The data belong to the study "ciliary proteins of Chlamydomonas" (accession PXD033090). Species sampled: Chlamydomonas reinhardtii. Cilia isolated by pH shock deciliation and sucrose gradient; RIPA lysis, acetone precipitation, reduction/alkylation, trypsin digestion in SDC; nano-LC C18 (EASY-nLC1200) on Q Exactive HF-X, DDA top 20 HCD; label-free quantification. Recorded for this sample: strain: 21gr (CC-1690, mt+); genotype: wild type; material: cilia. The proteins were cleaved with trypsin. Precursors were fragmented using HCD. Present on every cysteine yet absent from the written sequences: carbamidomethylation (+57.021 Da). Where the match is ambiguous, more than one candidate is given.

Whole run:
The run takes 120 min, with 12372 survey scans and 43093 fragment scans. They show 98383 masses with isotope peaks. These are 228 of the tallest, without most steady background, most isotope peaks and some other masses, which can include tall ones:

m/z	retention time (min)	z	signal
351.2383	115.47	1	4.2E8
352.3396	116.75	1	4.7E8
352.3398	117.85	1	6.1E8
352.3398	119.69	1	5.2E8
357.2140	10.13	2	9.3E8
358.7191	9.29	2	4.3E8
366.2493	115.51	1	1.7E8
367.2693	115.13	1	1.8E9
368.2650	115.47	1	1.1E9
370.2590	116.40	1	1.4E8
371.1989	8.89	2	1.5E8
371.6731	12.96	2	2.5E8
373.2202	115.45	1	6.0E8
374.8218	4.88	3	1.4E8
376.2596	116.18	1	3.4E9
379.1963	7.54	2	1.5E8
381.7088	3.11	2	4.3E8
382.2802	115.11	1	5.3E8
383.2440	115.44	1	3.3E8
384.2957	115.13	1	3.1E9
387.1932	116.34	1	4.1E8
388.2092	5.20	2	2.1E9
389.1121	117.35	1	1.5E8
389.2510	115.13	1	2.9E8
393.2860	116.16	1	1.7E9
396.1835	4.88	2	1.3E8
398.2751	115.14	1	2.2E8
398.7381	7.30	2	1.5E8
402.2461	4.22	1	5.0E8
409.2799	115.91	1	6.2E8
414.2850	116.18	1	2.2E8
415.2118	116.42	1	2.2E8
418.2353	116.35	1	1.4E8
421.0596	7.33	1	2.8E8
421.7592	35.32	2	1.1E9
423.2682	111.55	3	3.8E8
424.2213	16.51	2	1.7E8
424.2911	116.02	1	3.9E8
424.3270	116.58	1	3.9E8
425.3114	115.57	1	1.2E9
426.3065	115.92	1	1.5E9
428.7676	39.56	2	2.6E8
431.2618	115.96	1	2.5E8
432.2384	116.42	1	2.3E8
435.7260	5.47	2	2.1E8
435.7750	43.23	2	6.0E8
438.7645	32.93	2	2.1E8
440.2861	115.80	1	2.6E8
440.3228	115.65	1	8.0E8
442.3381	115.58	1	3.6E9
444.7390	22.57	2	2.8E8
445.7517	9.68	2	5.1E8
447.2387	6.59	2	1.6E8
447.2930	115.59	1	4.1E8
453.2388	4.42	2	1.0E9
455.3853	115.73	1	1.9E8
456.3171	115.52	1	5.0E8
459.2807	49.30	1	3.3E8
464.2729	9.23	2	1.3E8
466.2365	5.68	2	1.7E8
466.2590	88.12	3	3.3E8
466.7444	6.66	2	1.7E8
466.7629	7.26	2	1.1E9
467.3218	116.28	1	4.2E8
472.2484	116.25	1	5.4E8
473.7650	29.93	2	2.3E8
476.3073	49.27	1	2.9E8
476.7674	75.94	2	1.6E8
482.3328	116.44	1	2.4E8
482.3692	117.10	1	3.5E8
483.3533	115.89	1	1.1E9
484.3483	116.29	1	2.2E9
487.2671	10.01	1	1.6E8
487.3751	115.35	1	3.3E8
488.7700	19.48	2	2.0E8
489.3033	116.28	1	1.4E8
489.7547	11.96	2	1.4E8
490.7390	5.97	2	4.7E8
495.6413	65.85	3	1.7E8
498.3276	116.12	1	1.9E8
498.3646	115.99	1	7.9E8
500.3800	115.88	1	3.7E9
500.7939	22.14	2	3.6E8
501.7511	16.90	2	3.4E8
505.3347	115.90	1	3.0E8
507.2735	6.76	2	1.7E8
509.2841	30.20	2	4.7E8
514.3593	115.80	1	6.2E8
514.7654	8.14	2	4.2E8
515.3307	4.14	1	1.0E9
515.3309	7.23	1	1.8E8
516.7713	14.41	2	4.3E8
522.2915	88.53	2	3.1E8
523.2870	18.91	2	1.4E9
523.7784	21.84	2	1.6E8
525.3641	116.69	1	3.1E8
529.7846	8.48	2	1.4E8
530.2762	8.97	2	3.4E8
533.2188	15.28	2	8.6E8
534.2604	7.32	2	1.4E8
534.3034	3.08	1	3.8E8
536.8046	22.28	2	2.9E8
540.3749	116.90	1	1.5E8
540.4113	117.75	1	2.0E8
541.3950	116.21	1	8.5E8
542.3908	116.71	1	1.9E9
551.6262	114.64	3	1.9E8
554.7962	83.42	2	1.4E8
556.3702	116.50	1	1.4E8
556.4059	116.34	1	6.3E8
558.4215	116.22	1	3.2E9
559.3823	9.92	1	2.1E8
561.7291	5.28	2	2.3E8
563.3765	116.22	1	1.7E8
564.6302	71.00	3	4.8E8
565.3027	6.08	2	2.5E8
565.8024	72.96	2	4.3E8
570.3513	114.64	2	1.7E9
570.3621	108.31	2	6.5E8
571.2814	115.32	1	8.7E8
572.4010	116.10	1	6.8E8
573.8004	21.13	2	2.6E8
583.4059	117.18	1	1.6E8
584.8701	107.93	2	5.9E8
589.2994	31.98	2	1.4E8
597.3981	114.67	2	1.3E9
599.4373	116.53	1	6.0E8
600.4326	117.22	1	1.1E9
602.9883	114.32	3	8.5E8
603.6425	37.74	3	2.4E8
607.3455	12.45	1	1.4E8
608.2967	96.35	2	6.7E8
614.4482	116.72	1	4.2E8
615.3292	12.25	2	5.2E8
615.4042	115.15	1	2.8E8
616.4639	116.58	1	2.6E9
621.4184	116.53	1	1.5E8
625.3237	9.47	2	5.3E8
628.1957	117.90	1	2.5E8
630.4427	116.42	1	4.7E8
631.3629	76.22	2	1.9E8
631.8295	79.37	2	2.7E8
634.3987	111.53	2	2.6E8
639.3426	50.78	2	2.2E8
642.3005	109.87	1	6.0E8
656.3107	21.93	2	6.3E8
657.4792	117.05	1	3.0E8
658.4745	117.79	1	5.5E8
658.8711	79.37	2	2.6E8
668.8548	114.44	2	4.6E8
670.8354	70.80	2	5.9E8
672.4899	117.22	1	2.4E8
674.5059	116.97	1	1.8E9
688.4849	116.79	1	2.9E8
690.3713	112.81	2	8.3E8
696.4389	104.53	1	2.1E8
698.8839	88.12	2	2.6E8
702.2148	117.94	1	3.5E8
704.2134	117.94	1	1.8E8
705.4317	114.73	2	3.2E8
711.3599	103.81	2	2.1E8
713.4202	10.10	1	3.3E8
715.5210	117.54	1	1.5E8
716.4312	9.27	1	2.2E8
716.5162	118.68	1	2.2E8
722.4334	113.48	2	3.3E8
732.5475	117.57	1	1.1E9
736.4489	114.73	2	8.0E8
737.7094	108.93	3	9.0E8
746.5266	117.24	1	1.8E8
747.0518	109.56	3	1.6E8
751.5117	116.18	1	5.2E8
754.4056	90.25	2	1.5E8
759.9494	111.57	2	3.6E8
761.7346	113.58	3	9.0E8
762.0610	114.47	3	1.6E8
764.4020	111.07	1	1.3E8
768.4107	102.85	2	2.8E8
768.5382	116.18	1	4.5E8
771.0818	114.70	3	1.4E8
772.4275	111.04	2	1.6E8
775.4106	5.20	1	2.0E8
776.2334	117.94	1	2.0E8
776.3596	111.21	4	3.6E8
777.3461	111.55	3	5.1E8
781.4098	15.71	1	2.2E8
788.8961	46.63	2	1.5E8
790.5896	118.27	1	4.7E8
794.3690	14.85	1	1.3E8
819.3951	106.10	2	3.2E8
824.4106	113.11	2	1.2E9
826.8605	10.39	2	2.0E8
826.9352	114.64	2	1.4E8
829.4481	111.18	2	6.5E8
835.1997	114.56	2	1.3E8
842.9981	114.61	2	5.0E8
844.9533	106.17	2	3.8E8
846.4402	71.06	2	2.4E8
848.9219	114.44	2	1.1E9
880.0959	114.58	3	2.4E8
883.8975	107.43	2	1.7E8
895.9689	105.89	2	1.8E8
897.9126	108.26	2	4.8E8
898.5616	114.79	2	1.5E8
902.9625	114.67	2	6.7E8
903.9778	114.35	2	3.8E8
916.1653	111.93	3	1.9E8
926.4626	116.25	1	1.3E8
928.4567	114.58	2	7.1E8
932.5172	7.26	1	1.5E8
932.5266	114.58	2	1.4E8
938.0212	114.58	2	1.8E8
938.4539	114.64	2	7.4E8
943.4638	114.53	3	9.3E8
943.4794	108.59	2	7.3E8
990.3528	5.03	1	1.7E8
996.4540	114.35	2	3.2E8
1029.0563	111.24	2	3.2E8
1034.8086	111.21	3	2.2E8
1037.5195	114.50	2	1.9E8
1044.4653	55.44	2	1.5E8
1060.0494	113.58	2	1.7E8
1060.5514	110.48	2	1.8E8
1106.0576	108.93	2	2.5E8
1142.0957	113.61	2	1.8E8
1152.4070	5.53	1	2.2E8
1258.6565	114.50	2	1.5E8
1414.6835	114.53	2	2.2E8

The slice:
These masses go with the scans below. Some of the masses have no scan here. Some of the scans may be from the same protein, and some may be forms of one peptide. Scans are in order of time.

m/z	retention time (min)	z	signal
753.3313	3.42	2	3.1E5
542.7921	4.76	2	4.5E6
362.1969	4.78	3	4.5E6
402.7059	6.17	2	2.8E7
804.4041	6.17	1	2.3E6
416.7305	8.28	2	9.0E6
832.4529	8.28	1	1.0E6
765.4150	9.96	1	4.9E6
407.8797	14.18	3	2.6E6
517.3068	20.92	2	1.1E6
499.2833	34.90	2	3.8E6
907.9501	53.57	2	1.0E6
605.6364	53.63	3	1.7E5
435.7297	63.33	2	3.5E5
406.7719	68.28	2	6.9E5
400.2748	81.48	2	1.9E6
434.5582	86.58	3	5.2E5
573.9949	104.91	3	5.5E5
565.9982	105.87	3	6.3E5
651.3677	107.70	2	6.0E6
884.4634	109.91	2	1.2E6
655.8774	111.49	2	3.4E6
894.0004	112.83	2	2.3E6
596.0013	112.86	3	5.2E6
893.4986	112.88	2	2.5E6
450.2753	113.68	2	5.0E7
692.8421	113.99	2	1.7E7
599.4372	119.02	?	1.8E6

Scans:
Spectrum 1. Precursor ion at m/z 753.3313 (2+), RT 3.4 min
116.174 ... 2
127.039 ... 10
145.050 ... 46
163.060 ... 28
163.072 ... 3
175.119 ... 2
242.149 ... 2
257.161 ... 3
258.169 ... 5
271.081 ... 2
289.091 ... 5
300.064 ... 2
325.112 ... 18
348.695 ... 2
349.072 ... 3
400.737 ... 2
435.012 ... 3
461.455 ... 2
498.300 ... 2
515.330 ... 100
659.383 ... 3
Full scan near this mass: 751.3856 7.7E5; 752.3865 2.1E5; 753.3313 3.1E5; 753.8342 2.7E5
Assignments: nothing assigned
Interpretation: no reliable match

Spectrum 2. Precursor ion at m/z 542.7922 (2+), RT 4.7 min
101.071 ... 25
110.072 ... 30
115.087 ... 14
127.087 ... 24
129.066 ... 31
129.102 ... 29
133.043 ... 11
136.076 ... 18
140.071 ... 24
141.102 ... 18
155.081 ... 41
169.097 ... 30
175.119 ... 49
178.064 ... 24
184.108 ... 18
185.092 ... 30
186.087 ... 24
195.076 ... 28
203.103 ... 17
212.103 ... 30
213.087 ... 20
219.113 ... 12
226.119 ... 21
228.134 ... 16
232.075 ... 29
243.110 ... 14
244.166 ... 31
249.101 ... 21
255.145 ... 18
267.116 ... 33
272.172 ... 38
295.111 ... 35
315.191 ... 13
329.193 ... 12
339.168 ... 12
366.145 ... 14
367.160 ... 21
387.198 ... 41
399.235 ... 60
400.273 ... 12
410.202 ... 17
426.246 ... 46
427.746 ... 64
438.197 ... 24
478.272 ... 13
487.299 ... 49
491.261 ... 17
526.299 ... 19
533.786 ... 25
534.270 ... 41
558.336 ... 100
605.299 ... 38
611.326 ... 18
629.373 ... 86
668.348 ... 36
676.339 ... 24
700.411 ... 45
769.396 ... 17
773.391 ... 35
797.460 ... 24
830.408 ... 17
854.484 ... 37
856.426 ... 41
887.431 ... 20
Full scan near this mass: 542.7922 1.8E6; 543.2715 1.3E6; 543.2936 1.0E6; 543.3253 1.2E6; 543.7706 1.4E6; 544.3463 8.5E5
Assignments:
y1	175.119
y2	272.172
y4	487.299
y5	558.336
y6	629.373
y6(2+)	315.191
y7	700.411
y8	797.460
y8(2+)	399.235
y9	854.484
y9(2+)	427.746
y10(2+)	478.272
y2-NH3	255.145
b2-H2O	213.087
b4-H2O	367.160
b5-H2O	438.197
a2	203.103
precursor-H2O(2+)	533.786
GP-CO internal	127.087
PA-CO internal	141.102
GP internal	155.081
PA internal	169.097
GPA internal	226.119
PAAASK internal	526.299
Interpretation: ETGPAAASKPR
ID confidence: 0.99
Source protein: WW domain-containing protein (CHLRE_10g421950v5, A0A2K3D995)
Likely also present: QTSTGGQPGPR, charge 2, m/z 543.27; its peaks: y3 329.193, y4 426.246, y6 611.326, y7 668.348, y8 769.396, y9 856.426

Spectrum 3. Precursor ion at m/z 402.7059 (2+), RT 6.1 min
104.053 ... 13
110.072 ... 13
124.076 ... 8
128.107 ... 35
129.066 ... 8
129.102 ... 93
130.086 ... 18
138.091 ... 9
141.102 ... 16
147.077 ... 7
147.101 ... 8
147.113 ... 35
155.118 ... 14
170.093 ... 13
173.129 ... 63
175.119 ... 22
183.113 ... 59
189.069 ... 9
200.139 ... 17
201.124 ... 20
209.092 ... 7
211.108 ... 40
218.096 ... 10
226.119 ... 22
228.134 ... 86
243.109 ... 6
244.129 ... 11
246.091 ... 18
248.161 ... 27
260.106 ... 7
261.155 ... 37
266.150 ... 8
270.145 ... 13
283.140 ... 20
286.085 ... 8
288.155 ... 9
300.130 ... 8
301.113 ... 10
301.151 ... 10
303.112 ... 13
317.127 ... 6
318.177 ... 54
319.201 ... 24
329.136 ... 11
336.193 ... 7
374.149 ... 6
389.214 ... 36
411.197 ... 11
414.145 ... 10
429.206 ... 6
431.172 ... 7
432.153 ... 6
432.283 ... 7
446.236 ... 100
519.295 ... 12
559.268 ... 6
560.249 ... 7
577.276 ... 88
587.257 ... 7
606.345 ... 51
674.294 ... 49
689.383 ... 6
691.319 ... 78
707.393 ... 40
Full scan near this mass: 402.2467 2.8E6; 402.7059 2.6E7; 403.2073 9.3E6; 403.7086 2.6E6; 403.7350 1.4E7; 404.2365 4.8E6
Assignments:
y1	147.113
y2	261.155
y3	318.177
y4	389.214
y5	446.236
y6	577.276
y7	691.319
b2	228.134
y1-H2O	129.102
y1-NH3	130.086
y2-NH3	244.129
y3-NH3	301.151
y5-NH3	429.206
y6-NH3	560.249
y7-NH3	674.294
b2-NH3	211.108
a2	200.139
GA internal	129.066
MG internal	189.069
NM-CO internal	218.096
AGN internal	243.109
NM internal	246.091
MGA internal	260.106
GAGN internal	300.130
NMG internal	303.112
MGAG internal	317.127
NMGA internal	374.149
M immonium	104.053
Interpretation: INMGAGNK
ID confidence: 0.99
Source protein: Vegetative cell wall protein gp1 (GP1, Q9FPQ6)

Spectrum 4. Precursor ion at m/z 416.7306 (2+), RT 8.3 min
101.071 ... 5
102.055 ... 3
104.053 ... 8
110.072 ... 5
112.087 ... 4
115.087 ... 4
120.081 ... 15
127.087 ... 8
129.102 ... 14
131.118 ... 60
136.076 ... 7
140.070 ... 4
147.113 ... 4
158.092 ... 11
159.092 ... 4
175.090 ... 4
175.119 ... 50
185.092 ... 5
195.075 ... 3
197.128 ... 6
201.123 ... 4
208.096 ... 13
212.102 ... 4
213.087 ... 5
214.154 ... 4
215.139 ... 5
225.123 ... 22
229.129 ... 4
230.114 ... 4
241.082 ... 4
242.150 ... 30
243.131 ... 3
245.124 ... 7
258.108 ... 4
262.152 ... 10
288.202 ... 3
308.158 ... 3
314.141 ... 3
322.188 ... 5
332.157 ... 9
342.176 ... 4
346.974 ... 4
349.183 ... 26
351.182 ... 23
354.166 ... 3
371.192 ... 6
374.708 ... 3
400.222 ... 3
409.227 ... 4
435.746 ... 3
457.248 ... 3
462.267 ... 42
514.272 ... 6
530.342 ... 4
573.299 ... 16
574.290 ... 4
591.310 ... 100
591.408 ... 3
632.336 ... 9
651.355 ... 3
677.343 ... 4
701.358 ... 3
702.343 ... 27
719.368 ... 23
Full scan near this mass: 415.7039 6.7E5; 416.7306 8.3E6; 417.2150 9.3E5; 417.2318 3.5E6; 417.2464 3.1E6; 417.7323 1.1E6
Assignments:
y1	175.119
y2	262.152
y3	349.183
y4	462.267
y5	591.310
y6	719.368
b2	242.150
b3	371.192
y1-NH3	158.092
y2-NH3	245.124
y3-NH3	332.157
y5-H2O	573.299
y6-H2O	701.358
y6-NH3	702.343
y6-H2O(2+)	351.182
b2-NH3	225.123
b3-NH3	354.166
a2	214.154
LS internal	201.123
QE-CO internal	230.114
QE internal	258.108
Q immonium	101.071
E immonium	102.055
R-NH3 immonium	112.087
Interpretation: LQELSSR
ID confidence: 0.99
Source protein: Uncharacterized protein (CHLRE_14g624900v5, A8IUF4)

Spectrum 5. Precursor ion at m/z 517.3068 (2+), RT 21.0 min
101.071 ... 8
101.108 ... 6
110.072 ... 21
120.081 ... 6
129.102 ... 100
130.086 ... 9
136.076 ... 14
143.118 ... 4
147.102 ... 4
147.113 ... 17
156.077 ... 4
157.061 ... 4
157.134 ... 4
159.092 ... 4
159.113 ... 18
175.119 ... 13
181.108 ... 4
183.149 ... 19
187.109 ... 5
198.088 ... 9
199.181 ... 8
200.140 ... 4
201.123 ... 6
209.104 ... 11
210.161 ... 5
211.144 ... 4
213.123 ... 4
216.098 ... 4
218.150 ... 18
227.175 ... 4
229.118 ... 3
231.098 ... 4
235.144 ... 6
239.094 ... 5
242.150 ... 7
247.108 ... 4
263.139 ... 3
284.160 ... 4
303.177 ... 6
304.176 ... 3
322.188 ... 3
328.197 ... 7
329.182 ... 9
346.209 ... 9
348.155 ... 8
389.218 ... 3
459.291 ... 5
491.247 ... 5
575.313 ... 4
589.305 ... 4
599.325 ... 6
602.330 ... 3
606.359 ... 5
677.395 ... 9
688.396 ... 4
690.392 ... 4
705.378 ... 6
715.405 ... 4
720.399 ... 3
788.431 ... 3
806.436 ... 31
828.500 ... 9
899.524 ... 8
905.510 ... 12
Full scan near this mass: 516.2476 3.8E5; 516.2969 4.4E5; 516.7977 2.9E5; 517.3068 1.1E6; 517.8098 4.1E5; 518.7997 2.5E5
Assignments:
y1	147.113
y2	218.150
y3	346.209
y4	459.291
y5	606.359
y6	677.395
y7	806.436
y8	905.510
b5	575.313
b6	688.396
y1-H2O	129.102
y1-NH3	130.086
y2-H2O	200.140
y2-NH3	201.123
y3-H2O	328.197
y3-NH3	329.182
y7-H2O	788.431
b2-H2O	210.161
b2-NH3	211.144
a1	101.108
EAF internal	348.155
FLQ internal	389.218
Q immonium	101.071
F immonium	120.081
Interpretation: KVEAFLQAK
ID confidence: 0.99
Source protein: WW domain-containing protein (CHLRE_10g421950v5, A0A2K3D995)

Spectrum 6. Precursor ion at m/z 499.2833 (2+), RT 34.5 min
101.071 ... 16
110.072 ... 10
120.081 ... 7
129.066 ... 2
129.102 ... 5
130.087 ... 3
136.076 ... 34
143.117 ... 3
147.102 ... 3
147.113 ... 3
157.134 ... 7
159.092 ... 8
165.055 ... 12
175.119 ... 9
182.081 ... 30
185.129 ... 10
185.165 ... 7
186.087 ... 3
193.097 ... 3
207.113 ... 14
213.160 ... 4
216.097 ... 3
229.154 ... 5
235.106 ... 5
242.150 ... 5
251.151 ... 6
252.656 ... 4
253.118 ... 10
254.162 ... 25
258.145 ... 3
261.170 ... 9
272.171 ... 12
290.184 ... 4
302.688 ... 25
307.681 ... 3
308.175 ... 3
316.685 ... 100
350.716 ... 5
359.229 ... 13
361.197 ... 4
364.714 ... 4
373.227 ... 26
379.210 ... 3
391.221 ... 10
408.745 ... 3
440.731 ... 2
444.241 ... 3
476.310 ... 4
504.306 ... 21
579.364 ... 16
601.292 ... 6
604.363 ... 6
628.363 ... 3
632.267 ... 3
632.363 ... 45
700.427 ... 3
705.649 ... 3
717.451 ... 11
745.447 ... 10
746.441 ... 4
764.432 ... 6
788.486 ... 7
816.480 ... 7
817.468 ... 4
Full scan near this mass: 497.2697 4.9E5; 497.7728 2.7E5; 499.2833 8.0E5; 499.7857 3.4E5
Assignments:
y1	182.081
y2	253.118
b2	254.162
b3	391.221
b4	504.306
b4(2+)	252.656
b5	632.363
b5(2+)	316.685
b6	745.447
b6(2+)	373.227
b7	816.480
b7(2+)	408.745
y2-H2O	235.106
b5-H2O(2+)	307.681
b5-NH3(2+)	308.175
b6-NH3(2+)	364.714
a4	476.310
a6	717.451
a7	788.486
LA-CO internal	157.134
LA internal	185.129
LQ internal	242.150
HL internal	251.151
HLQ internal	379.210
Q immonium	101.071
H immonium	110.072
Y immonium	136.076
Interpretation: RPHLQLAY
ID confidence: 0.98
Source protein: Uncharacterized protein (CHLRE_14g624900v5, A8IUF4)

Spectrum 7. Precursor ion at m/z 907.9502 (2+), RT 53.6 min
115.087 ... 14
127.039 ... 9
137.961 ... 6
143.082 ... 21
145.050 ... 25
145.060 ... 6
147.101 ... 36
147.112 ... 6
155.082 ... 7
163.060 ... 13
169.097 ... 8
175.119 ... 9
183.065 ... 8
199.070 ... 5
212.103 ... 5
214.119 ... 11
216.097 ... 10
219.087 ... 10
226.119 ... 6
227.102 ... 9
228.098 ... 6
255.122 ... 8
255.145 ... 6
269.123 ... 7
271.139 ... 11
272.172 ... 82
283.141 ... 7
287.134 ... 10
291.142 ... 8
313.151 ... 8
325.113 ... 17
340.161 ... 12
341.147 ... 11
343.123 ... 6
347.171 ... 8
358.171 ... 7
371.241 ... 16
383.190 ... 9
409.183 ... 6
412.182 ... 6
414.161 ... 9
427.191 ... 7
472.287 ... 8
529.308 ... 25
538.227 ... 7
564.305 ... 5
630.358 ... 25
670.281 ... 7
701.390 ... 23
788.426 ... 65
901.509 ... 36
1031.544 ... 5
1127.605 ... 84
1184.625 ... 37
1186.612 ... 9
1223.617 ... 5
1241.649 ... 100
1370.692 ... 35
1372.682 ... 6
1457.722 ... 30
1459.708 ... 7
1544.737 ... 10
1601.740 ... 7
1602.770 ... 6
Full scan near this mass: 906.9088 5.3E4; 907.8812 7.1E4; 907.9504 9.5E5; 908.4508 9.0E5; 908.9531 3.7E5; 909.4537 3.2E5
Assignments:
y1	175.119
y2	272.172
y3	371.241
y4	472.287
y5	529.308
y6	630.358
y7	701.390
y8	788.426
y9	901.509
y11	1127.605
y11(2+)	564.305
y12	1184.625
y13	1241.649
y14	1370.692
y15	1457.722
b2	143.082
b3	214.119
b4	271.139
b5	358.171
y2-NH3	255.145
b5-H2O	340.161
b6-H2O	427.191
b9-H2O	670.281
a2	115.087
GS internal	145.060
GP internal	155.082
GGP internal	212.103
AGS internal	216.097
PE internal	227.102
AAGS internal	287.134
EGGP internal	341.147
Interpretation: AAAGSSEGGPELSATGTVPR
ID confidence: 0.99
Source protein: Uncharacterized protein (CHLRE_14g624900v5, A8IUF4)

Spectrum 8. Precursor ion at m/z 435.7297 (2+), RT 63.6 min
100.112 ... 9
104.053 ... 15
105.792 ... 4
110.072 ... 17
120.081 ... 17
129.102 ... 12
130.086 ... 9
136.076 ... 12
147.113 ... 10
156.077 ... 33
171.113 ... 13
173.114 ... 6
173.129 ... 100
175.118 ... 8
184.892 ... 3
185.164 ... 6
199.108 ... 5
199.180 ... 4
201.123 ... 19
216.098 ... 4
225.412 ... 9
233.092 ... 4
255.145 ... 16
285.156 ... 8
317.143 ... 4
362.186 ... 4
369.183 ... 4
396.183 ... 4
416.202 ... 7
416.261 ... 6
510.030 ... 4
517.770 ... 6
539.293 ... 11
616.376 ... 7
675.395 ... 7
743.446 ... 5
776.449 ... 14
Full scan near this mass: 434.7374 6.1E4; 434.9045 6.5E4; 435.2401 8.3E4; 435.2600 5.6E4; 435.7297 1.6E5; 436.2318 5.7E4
Assignments:
y1	156.077
y2	255.145
y5	539.293
b2	201.123
a2	173.129
GL internal	171.113
GLN internal	285.156
M immonium	104.053
H immonium	110.072
Interpretation: SLMGLNVH
ID confidence: 0.98
Source protein: WW domain-containing protein (CHLRE_10g421950v5, A0A2K3D995)

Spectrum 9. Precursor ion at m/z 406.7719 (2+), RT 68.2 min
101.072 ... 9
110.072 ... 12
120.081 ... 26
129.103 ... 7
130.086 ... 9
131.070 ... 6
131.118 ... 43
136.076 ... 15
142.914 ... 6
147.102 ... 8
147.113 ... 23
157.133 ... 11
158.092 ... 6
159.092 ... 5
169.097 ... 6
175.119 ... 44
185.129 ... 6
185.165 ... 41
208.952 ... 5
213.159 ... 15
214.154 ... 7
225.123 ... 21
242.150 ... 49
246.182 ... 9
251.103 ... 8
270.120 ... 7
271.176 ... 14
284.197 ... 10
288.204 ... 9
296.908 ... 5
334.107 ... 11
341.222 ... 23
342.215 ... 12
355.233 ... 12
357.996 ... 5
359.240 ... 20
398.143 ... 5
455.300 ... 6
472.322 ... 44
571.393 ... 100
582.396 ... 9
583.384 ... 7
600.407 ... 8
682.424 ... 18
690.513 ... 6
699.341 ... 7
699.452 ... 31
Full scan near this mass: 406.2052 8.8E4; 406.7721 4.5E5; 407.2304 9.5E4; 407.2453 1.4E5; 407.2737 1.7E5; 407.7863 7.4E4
Assignments:
y1	175.119
y2	288.204
y3	359.240
y4	472.322
y5	571.393
y6	699.452
b2	242.150
b3	341.222
y1-NH3	158.092
y2-NH3	271.176
y3-NH3	342.215
y4-NH3	455.300
y6-NH3	682.424
b2-NH3	225.123
a2	214.154
LA-CO internal	157.133
LA internal	185.129
VL-CO internal	185.165
VL internal	213.159
VLA internal	284.197
Q immonium	101.072
Interpretation: IQVLALR
ID confidence: 0.99
Source protein: Uncharacterized protein (CHLRE_14g624900v5, A8IUF4)

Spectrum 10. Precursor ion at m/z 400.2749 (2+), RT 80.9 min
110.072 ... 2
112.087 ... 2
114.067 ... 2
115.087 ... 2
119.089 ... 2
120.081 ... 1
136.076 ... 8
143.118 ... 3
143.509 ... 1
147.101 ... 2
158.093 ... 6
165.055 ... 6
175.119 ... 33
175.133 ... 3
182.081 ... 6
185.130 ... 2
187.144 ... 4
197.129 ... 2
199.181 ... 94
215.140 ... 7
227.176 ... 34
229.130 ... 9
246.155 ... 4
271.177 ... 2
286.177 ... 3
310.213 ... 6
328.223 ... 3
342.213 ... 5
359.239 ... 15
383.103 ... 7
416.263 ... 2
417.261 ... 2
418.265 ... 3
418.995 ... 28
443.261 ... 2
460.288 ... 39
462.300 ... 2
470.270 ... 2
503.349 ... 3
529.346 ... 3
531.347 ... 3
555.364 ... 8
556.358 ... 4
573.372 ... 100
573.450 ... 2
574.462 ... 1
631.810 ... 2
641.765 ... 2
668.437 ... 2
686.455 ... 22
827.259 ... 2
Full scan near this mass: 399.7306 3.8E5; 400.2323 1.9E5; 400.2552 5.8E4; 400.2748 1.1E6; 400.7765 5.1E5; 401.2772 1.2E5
Assignments:
y1	175.119
y2	246.155
y3	359.239
y4	460.288
y5	573.372
y6	686.455
b2	227.176
y1-NH3	158.093
y2-NH3	229.130
y3-NH3	342.213
y4-NH3	443.261
y5-H2O	555.364
a2	199.181
LA internal	185.130
LT-CO internal	187.144
LT-H2O internal	197.129
LT internal	215.140
TLA internal	286.177
LLT-H2O internal	310.213
LLT internal	328.223
R-NH3 immonium	112.087
Interpretation: LLLTLAR
ID confidence: 0.99
Source protein: Uncharacterized protein (CHLRE_14g624900v5, A8IUF4)

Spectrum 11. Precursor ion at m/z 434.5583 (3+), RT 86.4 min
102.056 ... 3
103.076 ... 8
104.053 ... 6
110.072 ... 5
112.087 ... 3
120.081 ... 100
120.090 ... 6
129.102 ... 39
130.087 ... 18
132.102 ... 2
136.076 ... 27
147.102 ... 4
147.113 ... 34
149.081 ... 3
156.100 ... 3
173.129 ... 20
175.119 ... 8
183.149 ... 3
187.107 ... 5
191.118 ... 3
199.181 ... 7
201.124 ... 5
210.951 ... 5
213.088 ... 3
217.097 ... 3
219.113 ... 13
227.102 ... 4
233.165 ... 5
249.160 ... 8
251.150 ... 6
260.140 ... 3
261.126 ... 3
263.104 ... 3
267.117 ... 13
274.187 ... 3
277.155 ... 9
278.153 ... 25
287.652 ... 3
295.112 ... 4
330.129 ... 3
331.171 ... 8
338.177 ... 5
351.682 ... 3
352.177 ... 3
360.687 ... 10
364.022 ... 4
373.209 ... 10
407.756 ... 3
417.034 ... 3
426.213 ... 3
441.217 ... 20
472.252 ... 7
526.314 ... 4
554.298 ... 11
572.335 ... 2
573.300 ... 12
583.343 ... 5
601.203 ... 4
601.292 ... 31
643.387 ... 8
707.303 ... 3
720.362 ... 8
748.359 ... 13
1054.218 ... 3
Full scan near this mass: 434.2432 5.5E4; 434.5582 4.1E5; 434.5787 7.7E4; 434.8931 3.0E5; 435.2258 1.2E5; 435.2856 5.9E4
Assignments:
y1	147.113
y2	278.153
y3	441.217
y4	554.298
b2	201.124
b4	472.252
b5	601.292
b6	748.359
y1-H2O	129.102
y1-NH3	130.087
y2-NH3	261.126
a2	173.129
a5	573.300
a6	720.362
LY-CO internal	249.160
YM-CO internal	267.117
LY internal	277.155
YM internal	295.112
E immonium	102.056
M immonium	104.053
R-NH3 immonium	112.087
F immonium	120.081
Y immonium	136.076
Interpretation: SLRDEFLYMK
ID confidence: 0.99
Source protein: WW domain-containing protein (CHLRE_10g421950v5, A0A2K3D995)

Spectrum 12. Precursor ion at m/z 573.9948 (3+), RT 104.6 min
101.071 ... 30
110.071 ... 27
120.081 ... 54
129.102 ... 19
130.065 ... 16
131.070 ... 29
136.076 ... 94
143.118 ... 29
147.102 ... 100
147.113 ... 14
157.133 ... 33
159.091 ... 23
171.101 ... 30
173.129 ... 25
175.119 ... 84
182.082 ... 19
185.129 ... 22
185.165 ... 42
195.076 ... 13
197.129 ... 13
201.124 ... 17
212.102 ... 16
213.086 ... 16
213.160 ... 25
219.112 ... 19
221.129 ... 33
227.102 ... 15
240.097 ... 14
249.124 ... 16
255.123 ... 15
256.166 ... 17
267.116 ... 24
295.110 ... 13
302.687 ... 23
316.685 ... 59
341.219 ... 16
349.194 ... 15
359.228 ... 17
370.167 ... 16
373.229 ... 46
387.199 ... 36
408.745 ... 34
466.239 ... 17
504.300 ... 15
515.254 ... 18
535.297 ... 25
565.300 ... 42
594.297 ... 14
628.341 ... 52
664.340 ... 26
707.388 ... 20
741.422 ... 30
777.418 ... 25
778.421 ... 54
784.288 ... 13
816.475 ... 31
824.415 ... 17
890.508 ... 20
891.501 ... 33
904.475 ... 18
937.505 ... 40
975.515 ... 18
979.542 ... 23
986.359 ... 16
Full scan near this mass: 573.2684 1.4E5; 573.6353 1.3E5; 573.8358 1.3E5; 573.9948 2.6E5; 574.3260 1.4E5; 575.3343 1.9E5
Compared with scan 6, this peptide measures about 722.41 Da heavier. Shared peaks include that scan's b4, b5(2+), b6(2+), b7 and b7(2+). Moved by the same mass: that scan's y1 to 904.475 (y7 here), y2 to 975.515 (y8 here).
Assignments:
y1	175.119
y3	387.199
y4	515.254
y5	628.341
y6	741.422
y7	904.475
y8	975.515
b4	504.300
b5(2+)	316.685
b6(2+)	373.229
b7	816.475
b7(2+)	408.745
b8	979.542
y3-NH3	370.167
y4-H2O(2+)	249.124
Q immonium	101.071
H immonium	110.071
Y immonium	136.076
Interpretation: RPHLQLAYLLQPDR
ID confidence: 0.99
Source protein: Uncharacterized protein (CHLRE_14g624900v5, A8IUF4)
Likely also present: VGVLALQGSFR, charge 2, m/z 573.84; its peaks: b3 256.166, y4 466.239, y5 594.297, y7 778.421, y8 891.501

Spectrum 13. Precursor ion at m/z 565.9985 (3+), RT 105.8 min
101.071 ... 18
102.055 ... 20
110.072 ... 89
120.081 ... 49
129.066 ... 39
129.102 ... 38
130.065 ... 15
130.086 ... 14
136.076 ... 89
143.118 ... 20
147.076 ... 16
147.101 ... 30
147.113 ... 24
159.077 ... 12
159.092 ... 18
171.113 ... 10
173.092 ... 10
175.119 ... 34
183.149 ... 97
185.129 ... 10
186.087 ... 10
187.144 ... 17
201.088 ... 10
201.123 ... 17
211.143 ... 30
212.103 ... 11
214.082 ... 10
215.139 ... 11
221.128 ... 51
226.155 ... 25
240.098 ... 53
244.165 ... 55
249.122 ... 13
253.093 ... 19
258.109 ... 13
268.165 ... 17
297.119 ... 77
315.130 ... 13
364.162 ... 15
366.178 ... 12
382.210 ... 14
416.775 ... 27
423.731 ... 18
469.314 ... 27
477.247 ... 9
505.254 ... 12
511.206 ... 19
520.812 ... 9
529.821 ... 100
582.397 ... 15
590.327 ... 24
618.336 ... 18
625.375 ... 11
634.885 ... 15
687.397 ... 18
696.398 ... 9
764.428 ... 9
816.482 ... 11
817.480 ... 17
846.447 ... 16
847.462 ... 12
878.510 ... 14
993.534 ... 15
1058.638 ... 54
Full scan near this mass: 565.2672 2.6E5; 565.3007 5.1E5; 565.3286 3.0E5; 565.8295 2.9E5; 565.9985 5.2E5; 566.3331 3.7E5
Assignments:
y1	147.113
y2	244.165
y4	469.314
y5	582.397
y7(2+)	416.775
y9	1058.638
y9(2+)	529.821
y11(2+)	634.885
b2	258.109
b3	315.130
y1-H2O	129.102
y1-NH3	130.086
y2-H2O	226.155
y9-H2O(2+)	520.812
b2-H2O	240.098
b3-H2O	297.119
a1	102.055
GLP internal	268.165
PEH internal	364.162
IPEH internal	477.247
PEHLL internal	590.327
Q immonium	101.071
H immonium	110.072
Interpretation: EQGLPIPEHLLPKPK
ID confidence: 0.99
Source protein: Uncharacterized protein (CHLRE_12g513650v5, A8JHA7)

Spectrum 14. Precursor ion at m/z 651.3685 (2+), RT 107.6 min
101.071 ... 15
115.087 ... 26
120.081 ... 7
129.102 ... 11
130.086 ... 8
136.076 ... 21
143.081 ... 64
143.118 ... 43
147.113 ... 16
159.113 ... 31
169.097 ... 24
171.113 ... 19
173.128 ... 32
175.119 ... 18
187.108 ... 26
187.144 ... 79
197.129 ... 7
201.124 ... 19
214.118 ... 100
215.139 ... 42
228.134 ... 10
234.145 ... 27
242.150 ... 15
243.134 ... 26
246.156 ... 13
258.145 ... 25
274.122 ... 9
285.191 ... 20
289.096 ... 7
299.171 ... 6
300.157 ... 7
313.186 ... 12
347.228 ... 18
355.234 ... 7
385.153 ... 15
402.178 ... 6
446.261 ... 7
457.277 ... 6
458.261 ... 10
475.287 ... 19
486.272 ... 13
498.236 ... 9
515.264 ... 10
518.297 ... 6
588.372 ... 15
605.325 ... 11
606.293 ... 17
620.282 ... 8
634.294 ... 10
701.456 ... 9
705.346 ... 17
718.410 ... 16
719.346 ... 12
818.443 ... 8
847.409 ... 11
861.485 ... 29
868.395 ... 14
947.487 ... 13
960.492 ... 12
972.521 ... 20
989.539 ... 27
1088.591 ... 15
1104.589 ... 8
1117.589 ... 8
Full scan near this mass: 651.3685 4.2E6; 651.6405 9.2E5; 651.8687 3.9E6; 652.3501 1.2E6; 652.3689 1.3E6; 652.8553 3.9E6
Assignments:
y1	147.113
y2	234.145
y3	347.228
y4	475.287
y5	588.372
y6	701.456
y7	861.485
y8	989.539
b2	143.081
b3	214.118
b4	313.186
y1-H2O	129.102
y1-NH3	130.086
y4-H2O	457.277
y4-NH3	458.261
y8-NH3	972.521
y8-H2O(2+)	486.272
a2	115.087
a4	285.191
AAV internal	242.150
AVQ internal	299.171
LLQ internal	355.234
QCL internal	402.178
QCLL internal	515.264
Q immonium	101.071
Interpretation: AAAVQCLLQLSK
ID confidence: 0.99
Source protein: Uncharacterized protein (CHLRE_14g624900v5, A8IUF4)

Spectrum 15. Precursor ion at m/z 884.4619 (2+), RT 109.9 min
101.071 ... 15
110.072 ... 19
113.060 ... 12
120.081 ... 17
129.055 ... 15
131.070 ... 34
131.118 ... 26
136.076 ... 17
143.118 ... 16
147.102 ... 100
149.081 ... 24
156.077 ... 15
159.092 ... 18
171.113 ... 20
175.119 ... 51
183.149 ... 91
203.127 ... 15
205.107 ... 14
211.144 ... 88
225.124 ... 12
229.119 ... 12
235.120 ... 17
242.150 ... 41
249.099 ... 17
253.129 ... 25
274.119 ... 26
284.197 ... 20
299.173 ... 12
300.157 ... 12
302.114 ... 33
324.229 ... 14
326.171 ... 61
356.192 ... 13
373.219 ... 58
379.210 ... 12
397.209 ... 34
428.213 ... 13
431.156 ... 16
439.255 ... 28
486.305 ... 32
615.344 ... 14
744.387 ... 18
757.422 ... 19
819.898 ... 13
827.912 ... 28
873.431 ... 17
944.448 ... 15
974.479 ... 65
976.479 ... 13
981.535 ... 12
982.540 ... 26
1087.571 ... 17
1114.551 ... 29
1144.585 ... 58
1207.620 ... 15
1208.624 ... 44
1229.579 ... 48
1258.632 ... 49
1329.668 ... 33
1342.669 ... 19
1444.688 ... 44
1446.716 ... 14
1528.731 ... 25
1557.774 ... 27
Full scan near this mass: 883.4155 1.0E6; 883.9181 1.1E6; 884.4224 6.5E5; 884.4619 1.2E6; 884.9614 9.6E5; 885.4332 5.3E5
Assignments:
y1	175.119
y3	373.219
y4	486.305
y5	615.344
y6	744.387
y7	873.431
y8	974.479
y9	1087.571
y10	1144.585
y11	1258.632
y12	1329.668
y13	1444.688
y14	1557.774
y15(2+)	827.912
b2	211.144
b3	324.229
b4	439.255
y3-NH3	356.192
a2	183.149
GL-CO internal	143.118
GL internal	171.113
LD internal	229.119
LDA internal	300.157
PLD internal	326.171
PLDA internal	397.209
Interpretation: LPLDANGLTEEELPTR
ID confidence: 0.99
Source protein: Uncharacterized protein (CHLRE_14g624900v5, A8IUF4)

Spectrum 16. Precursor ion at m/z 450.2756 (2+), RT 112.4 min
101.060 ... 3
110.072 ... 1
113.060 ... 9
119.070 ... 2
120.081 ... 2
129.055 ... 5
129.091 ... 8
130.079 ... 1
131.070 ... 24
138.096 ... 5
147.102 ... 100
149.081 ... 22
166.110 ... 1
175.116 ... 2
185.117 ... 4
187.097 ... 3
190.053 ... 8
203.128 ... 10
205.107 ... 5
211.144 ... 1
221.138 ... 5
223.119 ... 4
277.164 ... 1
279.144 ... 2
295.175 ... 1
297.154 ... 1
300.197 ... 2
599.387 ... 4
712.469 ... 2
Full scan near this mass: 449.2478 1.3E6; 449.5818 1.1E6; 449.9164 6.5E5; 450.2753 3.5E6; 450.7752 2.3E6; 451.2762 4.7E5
Assignments: nothing assigned
Interpretation: unassigned

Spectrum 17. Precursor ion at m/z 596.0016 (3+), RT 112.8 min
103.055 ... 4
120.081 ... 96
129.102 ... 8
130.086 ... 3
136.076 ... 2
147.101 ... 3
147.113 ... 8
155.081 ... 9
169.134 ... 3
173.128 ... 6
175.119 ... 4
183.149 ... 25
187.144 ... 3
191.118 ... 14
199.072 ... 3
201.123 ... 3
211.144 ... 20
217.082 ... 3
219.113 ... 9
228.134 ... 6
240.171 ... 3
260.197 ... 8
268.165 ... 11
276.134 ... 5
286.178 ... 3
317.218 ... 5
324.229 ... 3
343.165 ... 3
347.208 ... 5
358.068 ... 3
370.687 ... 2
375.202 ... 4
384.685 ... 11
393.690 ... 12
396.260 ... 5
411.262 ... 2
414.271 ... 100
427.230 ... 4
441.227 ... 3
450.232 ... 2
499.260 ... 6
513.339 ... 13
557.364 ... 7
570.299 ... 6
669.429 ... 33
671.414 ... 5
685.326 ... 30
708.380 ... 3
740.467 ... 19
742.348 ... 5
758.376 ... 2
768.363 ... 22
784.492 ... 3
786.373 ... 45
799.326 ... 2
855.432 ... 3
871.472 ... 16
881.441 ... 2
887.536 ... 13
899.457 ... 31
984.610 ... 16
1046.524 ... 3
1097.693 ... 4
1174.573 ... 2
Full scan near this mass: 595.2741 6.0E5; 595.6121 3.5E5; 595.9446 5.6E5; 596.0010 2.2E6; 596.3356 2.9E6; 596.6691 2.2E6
Assignments:
y1	147.113
y2	260.197
y3	317.218
y4	414.271
y5	513.339
y7	669.429
y8	740.467
y9	887.536
b5	499.260
b6	570.299
b7	685.326
b7(2+)	343.165
b8	786.373
b8(2+)	393.690
b9	899.457
b9(2+)	450.232
b10	1046.524
y1-H2O	129.102
y1-NH3	130.086
y4-H2O	396.260
b8-H2O	768.363
b8-H2O(2+)	384.685
b9-H2O	881.441
b9-H2O(2+)	441.227
a8	758.376
PG internal	155.081
FA-CO internal	191.118
DT-H2O internal	199.072
DT internal	217.082
FA internal	219.113
AGV internal	228.134
PGL internal	268.165
FAG internal	276.134
FAGV internal	375.202
F immonium	120.081
Interpretation: RPSSAADTIFAGVVPGLK
ID confidence: 0.99
Source protein: Uncharacterized protein (CHLRE_14g624900v5, A8IUF4)

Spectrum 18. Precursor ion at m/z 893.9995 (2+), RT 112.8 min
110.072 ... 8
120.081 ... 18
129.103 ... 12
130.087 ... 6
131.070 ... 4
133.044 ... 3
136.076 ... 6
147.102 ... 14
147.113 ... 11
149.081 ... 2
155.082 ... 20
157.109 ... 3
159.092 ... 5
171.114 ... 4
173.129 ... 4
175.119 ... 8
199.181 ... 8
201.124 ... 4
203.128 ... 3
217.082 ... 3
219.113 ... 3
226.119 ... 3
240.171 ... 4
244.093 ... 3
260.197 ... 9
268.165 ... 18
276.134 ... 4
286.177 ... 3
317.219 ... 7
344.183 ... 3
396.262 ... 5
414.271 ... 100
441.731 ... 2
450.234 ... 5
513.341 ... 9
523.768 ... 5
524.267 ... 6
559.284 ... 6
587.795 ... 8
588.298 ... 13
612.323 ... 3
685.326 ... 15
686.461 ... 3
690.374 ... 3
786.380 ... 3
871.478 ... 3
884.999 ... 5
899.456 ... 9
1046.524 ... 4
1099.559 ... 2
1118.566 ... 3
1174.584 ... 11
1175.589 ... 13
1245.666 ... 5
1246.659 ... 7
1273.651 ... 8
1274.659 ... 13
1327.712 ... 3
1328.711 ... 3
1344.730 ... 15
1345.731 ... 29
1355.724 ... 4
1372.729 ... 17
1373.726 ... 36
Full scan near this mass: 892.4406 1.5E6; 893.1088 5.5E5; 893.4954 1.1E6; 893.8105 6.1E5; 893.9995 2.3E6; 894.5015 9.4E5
Assignments:
y1	147.113
y2	260.197
y3	317.219
y4	414.271
y5	513.341
b7	685.326
b8	786.380
b9	899.456
b9(2+)	450.234
b10	1046.524
b10(2+)	523.768
b11(2+)	559.284
b12	1174.584
b12(2+)	587.795
b13	1273.651
b14	1372.729
y1-H2O	129.103
y1-NH3	130.087
y4-H2O	396.262
b11-H2O	1099.559
a13	1245.666
a14	1344.730
PG internal	155.082
GL internal	171.114
DT internal	217.082
FA internal	219.113
PGL internal	268.165
FAG internal	276.134
F immonium	120.081
b10(2+) 13C	524.267
b12(2+) 13C	588.298
b12 13C	1175.589
a13 13C	1246.659
b13 13C	1274.659
a14 13C	1345.731
b14 13C	1373.726
Interpretation: RPSSAADTIFAGVVPGLK via the M+1 peak
ID confidence: 0.99
Source protein: Uncharacterized protein (CHLRE_14g624900v5, A8IUF4)

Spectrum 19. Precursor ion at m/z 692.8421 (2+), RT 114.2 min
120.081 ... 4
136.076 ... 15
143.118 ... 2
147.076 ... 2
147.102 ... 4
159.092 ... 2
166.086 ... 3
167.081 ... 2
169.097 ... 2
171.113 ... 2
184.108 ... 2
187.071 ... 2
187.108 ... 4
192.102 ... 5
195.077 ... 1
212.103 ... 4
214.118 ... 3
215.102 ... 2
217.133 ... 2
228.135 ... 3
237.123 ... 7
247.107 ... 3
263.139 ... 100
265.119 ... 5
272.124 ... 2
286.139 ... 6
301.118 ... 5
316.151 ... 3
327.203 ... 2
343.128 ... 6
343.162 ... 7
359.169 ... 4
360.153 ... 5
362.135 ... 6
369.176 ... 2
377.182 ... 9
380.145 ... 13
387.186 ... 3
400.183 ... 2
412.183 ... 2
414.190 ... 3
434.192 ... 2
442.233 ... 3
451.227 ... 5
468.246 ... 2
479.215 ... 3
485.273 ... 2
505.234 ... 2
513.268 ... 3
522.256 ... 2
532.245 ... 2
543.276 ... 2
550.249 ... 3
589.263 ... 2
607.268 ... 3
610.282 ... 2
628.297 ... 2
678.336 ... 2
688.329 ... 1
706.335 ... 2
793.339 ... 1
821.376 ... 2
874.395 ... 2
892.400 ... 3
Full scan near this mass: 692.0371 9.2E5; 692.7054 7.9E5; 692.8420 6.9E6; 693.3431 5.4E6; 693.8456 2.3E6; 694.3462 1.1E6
Assignments: nothing assigned
Interpretation: unidentified

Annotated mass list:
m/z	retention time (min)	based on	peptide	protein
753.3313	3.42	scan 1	unknown	-
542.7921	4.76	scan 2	ETGPAAASKPR	WW domain-containing protein (A0A2K3D995)
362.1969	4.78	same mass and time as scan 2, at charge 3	ETGPAAASKPR	WW domain-containing protein (A0A2K3D995)
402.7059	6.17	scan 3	INMGAGNK	GP1
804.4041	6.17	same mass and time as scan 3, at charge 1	INMGAGNK	GP1
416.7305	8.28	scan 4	LQELSSR	Uncharacterized protein (A8IUF4)
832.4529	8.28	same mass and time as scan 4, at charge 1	LQELSSR	Uncharacterized protein (A8IUF4)
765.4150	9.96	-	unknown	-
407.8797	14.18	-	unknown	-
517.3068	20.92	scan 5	KVEAFLQAK	WW domain-containing protein (A0A2K3D995)
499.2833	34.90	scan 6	RPHLQLAY	Uncharacterized protein (A8IUF4)
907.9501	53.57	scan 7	AAAGSSEGGPELSATGTVPR	Uncharacterized protein (A8IUF4)
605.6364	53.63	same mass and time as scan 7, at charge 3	AAAGSSEGGPELSATGTVPR	Uncharacterized protein (A8IUF4)
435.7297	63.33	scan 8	SLMGLNVH	WW domain-containing protein (A0A2K3D995)
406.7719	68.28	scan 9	IQVLALR	Uncharacterized protein (A8IUF4)
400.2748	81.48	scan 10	LLLTLAR	Uncharacterized protein (A8IUF4)
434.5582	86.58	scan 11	SLRDEFLYMK	WW domain-containing protein (A0A2K3D995)
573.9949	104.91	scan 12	RPHLQLAYLLQPDR	Uncharacterized protein (A8IUF4)
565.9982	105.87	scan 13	EQGLPIPEHLLPKPK	Uncharacterized protein (A8JHA7)
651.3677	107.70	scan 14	AAAVQCLLQLSK	Uncharacterized protein (A8IUF4)
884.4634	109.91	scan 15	LPLDANGLTEEELPTR	Uncharacterized protein (A8IUF4)
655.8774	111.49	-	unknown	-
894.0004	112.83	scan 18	RPSSAADTIFAGVVPGLK via the M+1 peak	Uncharacterized protein (A8IUF4)
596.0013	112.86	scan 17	RPSSAADTIFAGVVPGLK	Uncharacterized protein (A8IUF4)
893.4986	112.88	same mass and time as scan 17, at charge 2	RPSSAADTIFAGVVPGLK	Uncharacterized protein (A8IUF4)
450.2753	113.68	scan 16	unknown	-
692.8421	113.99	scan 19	unknown	-
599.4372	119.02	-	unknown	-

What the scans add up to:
- Scans 2, 5, 8 and 11: 4 peptides of WW domain-containing protein (CHLRE_10g421950v5, A0A2K3D995). These scans cover residues 343-350, 441-450, 595-603 and 664-674 of its 755 residues.
- Scans 4, 6, 7, 9, 10, 12, 14, 15, 17 and 18: 9 peptides of Uncharacterized protein (CHLRE_14g624900v5, A8IUF4). These scans cover residues 222-228, 356-369, 407-424, 497-510, 586-597, 670-689 and 698-713 of its 794 residues.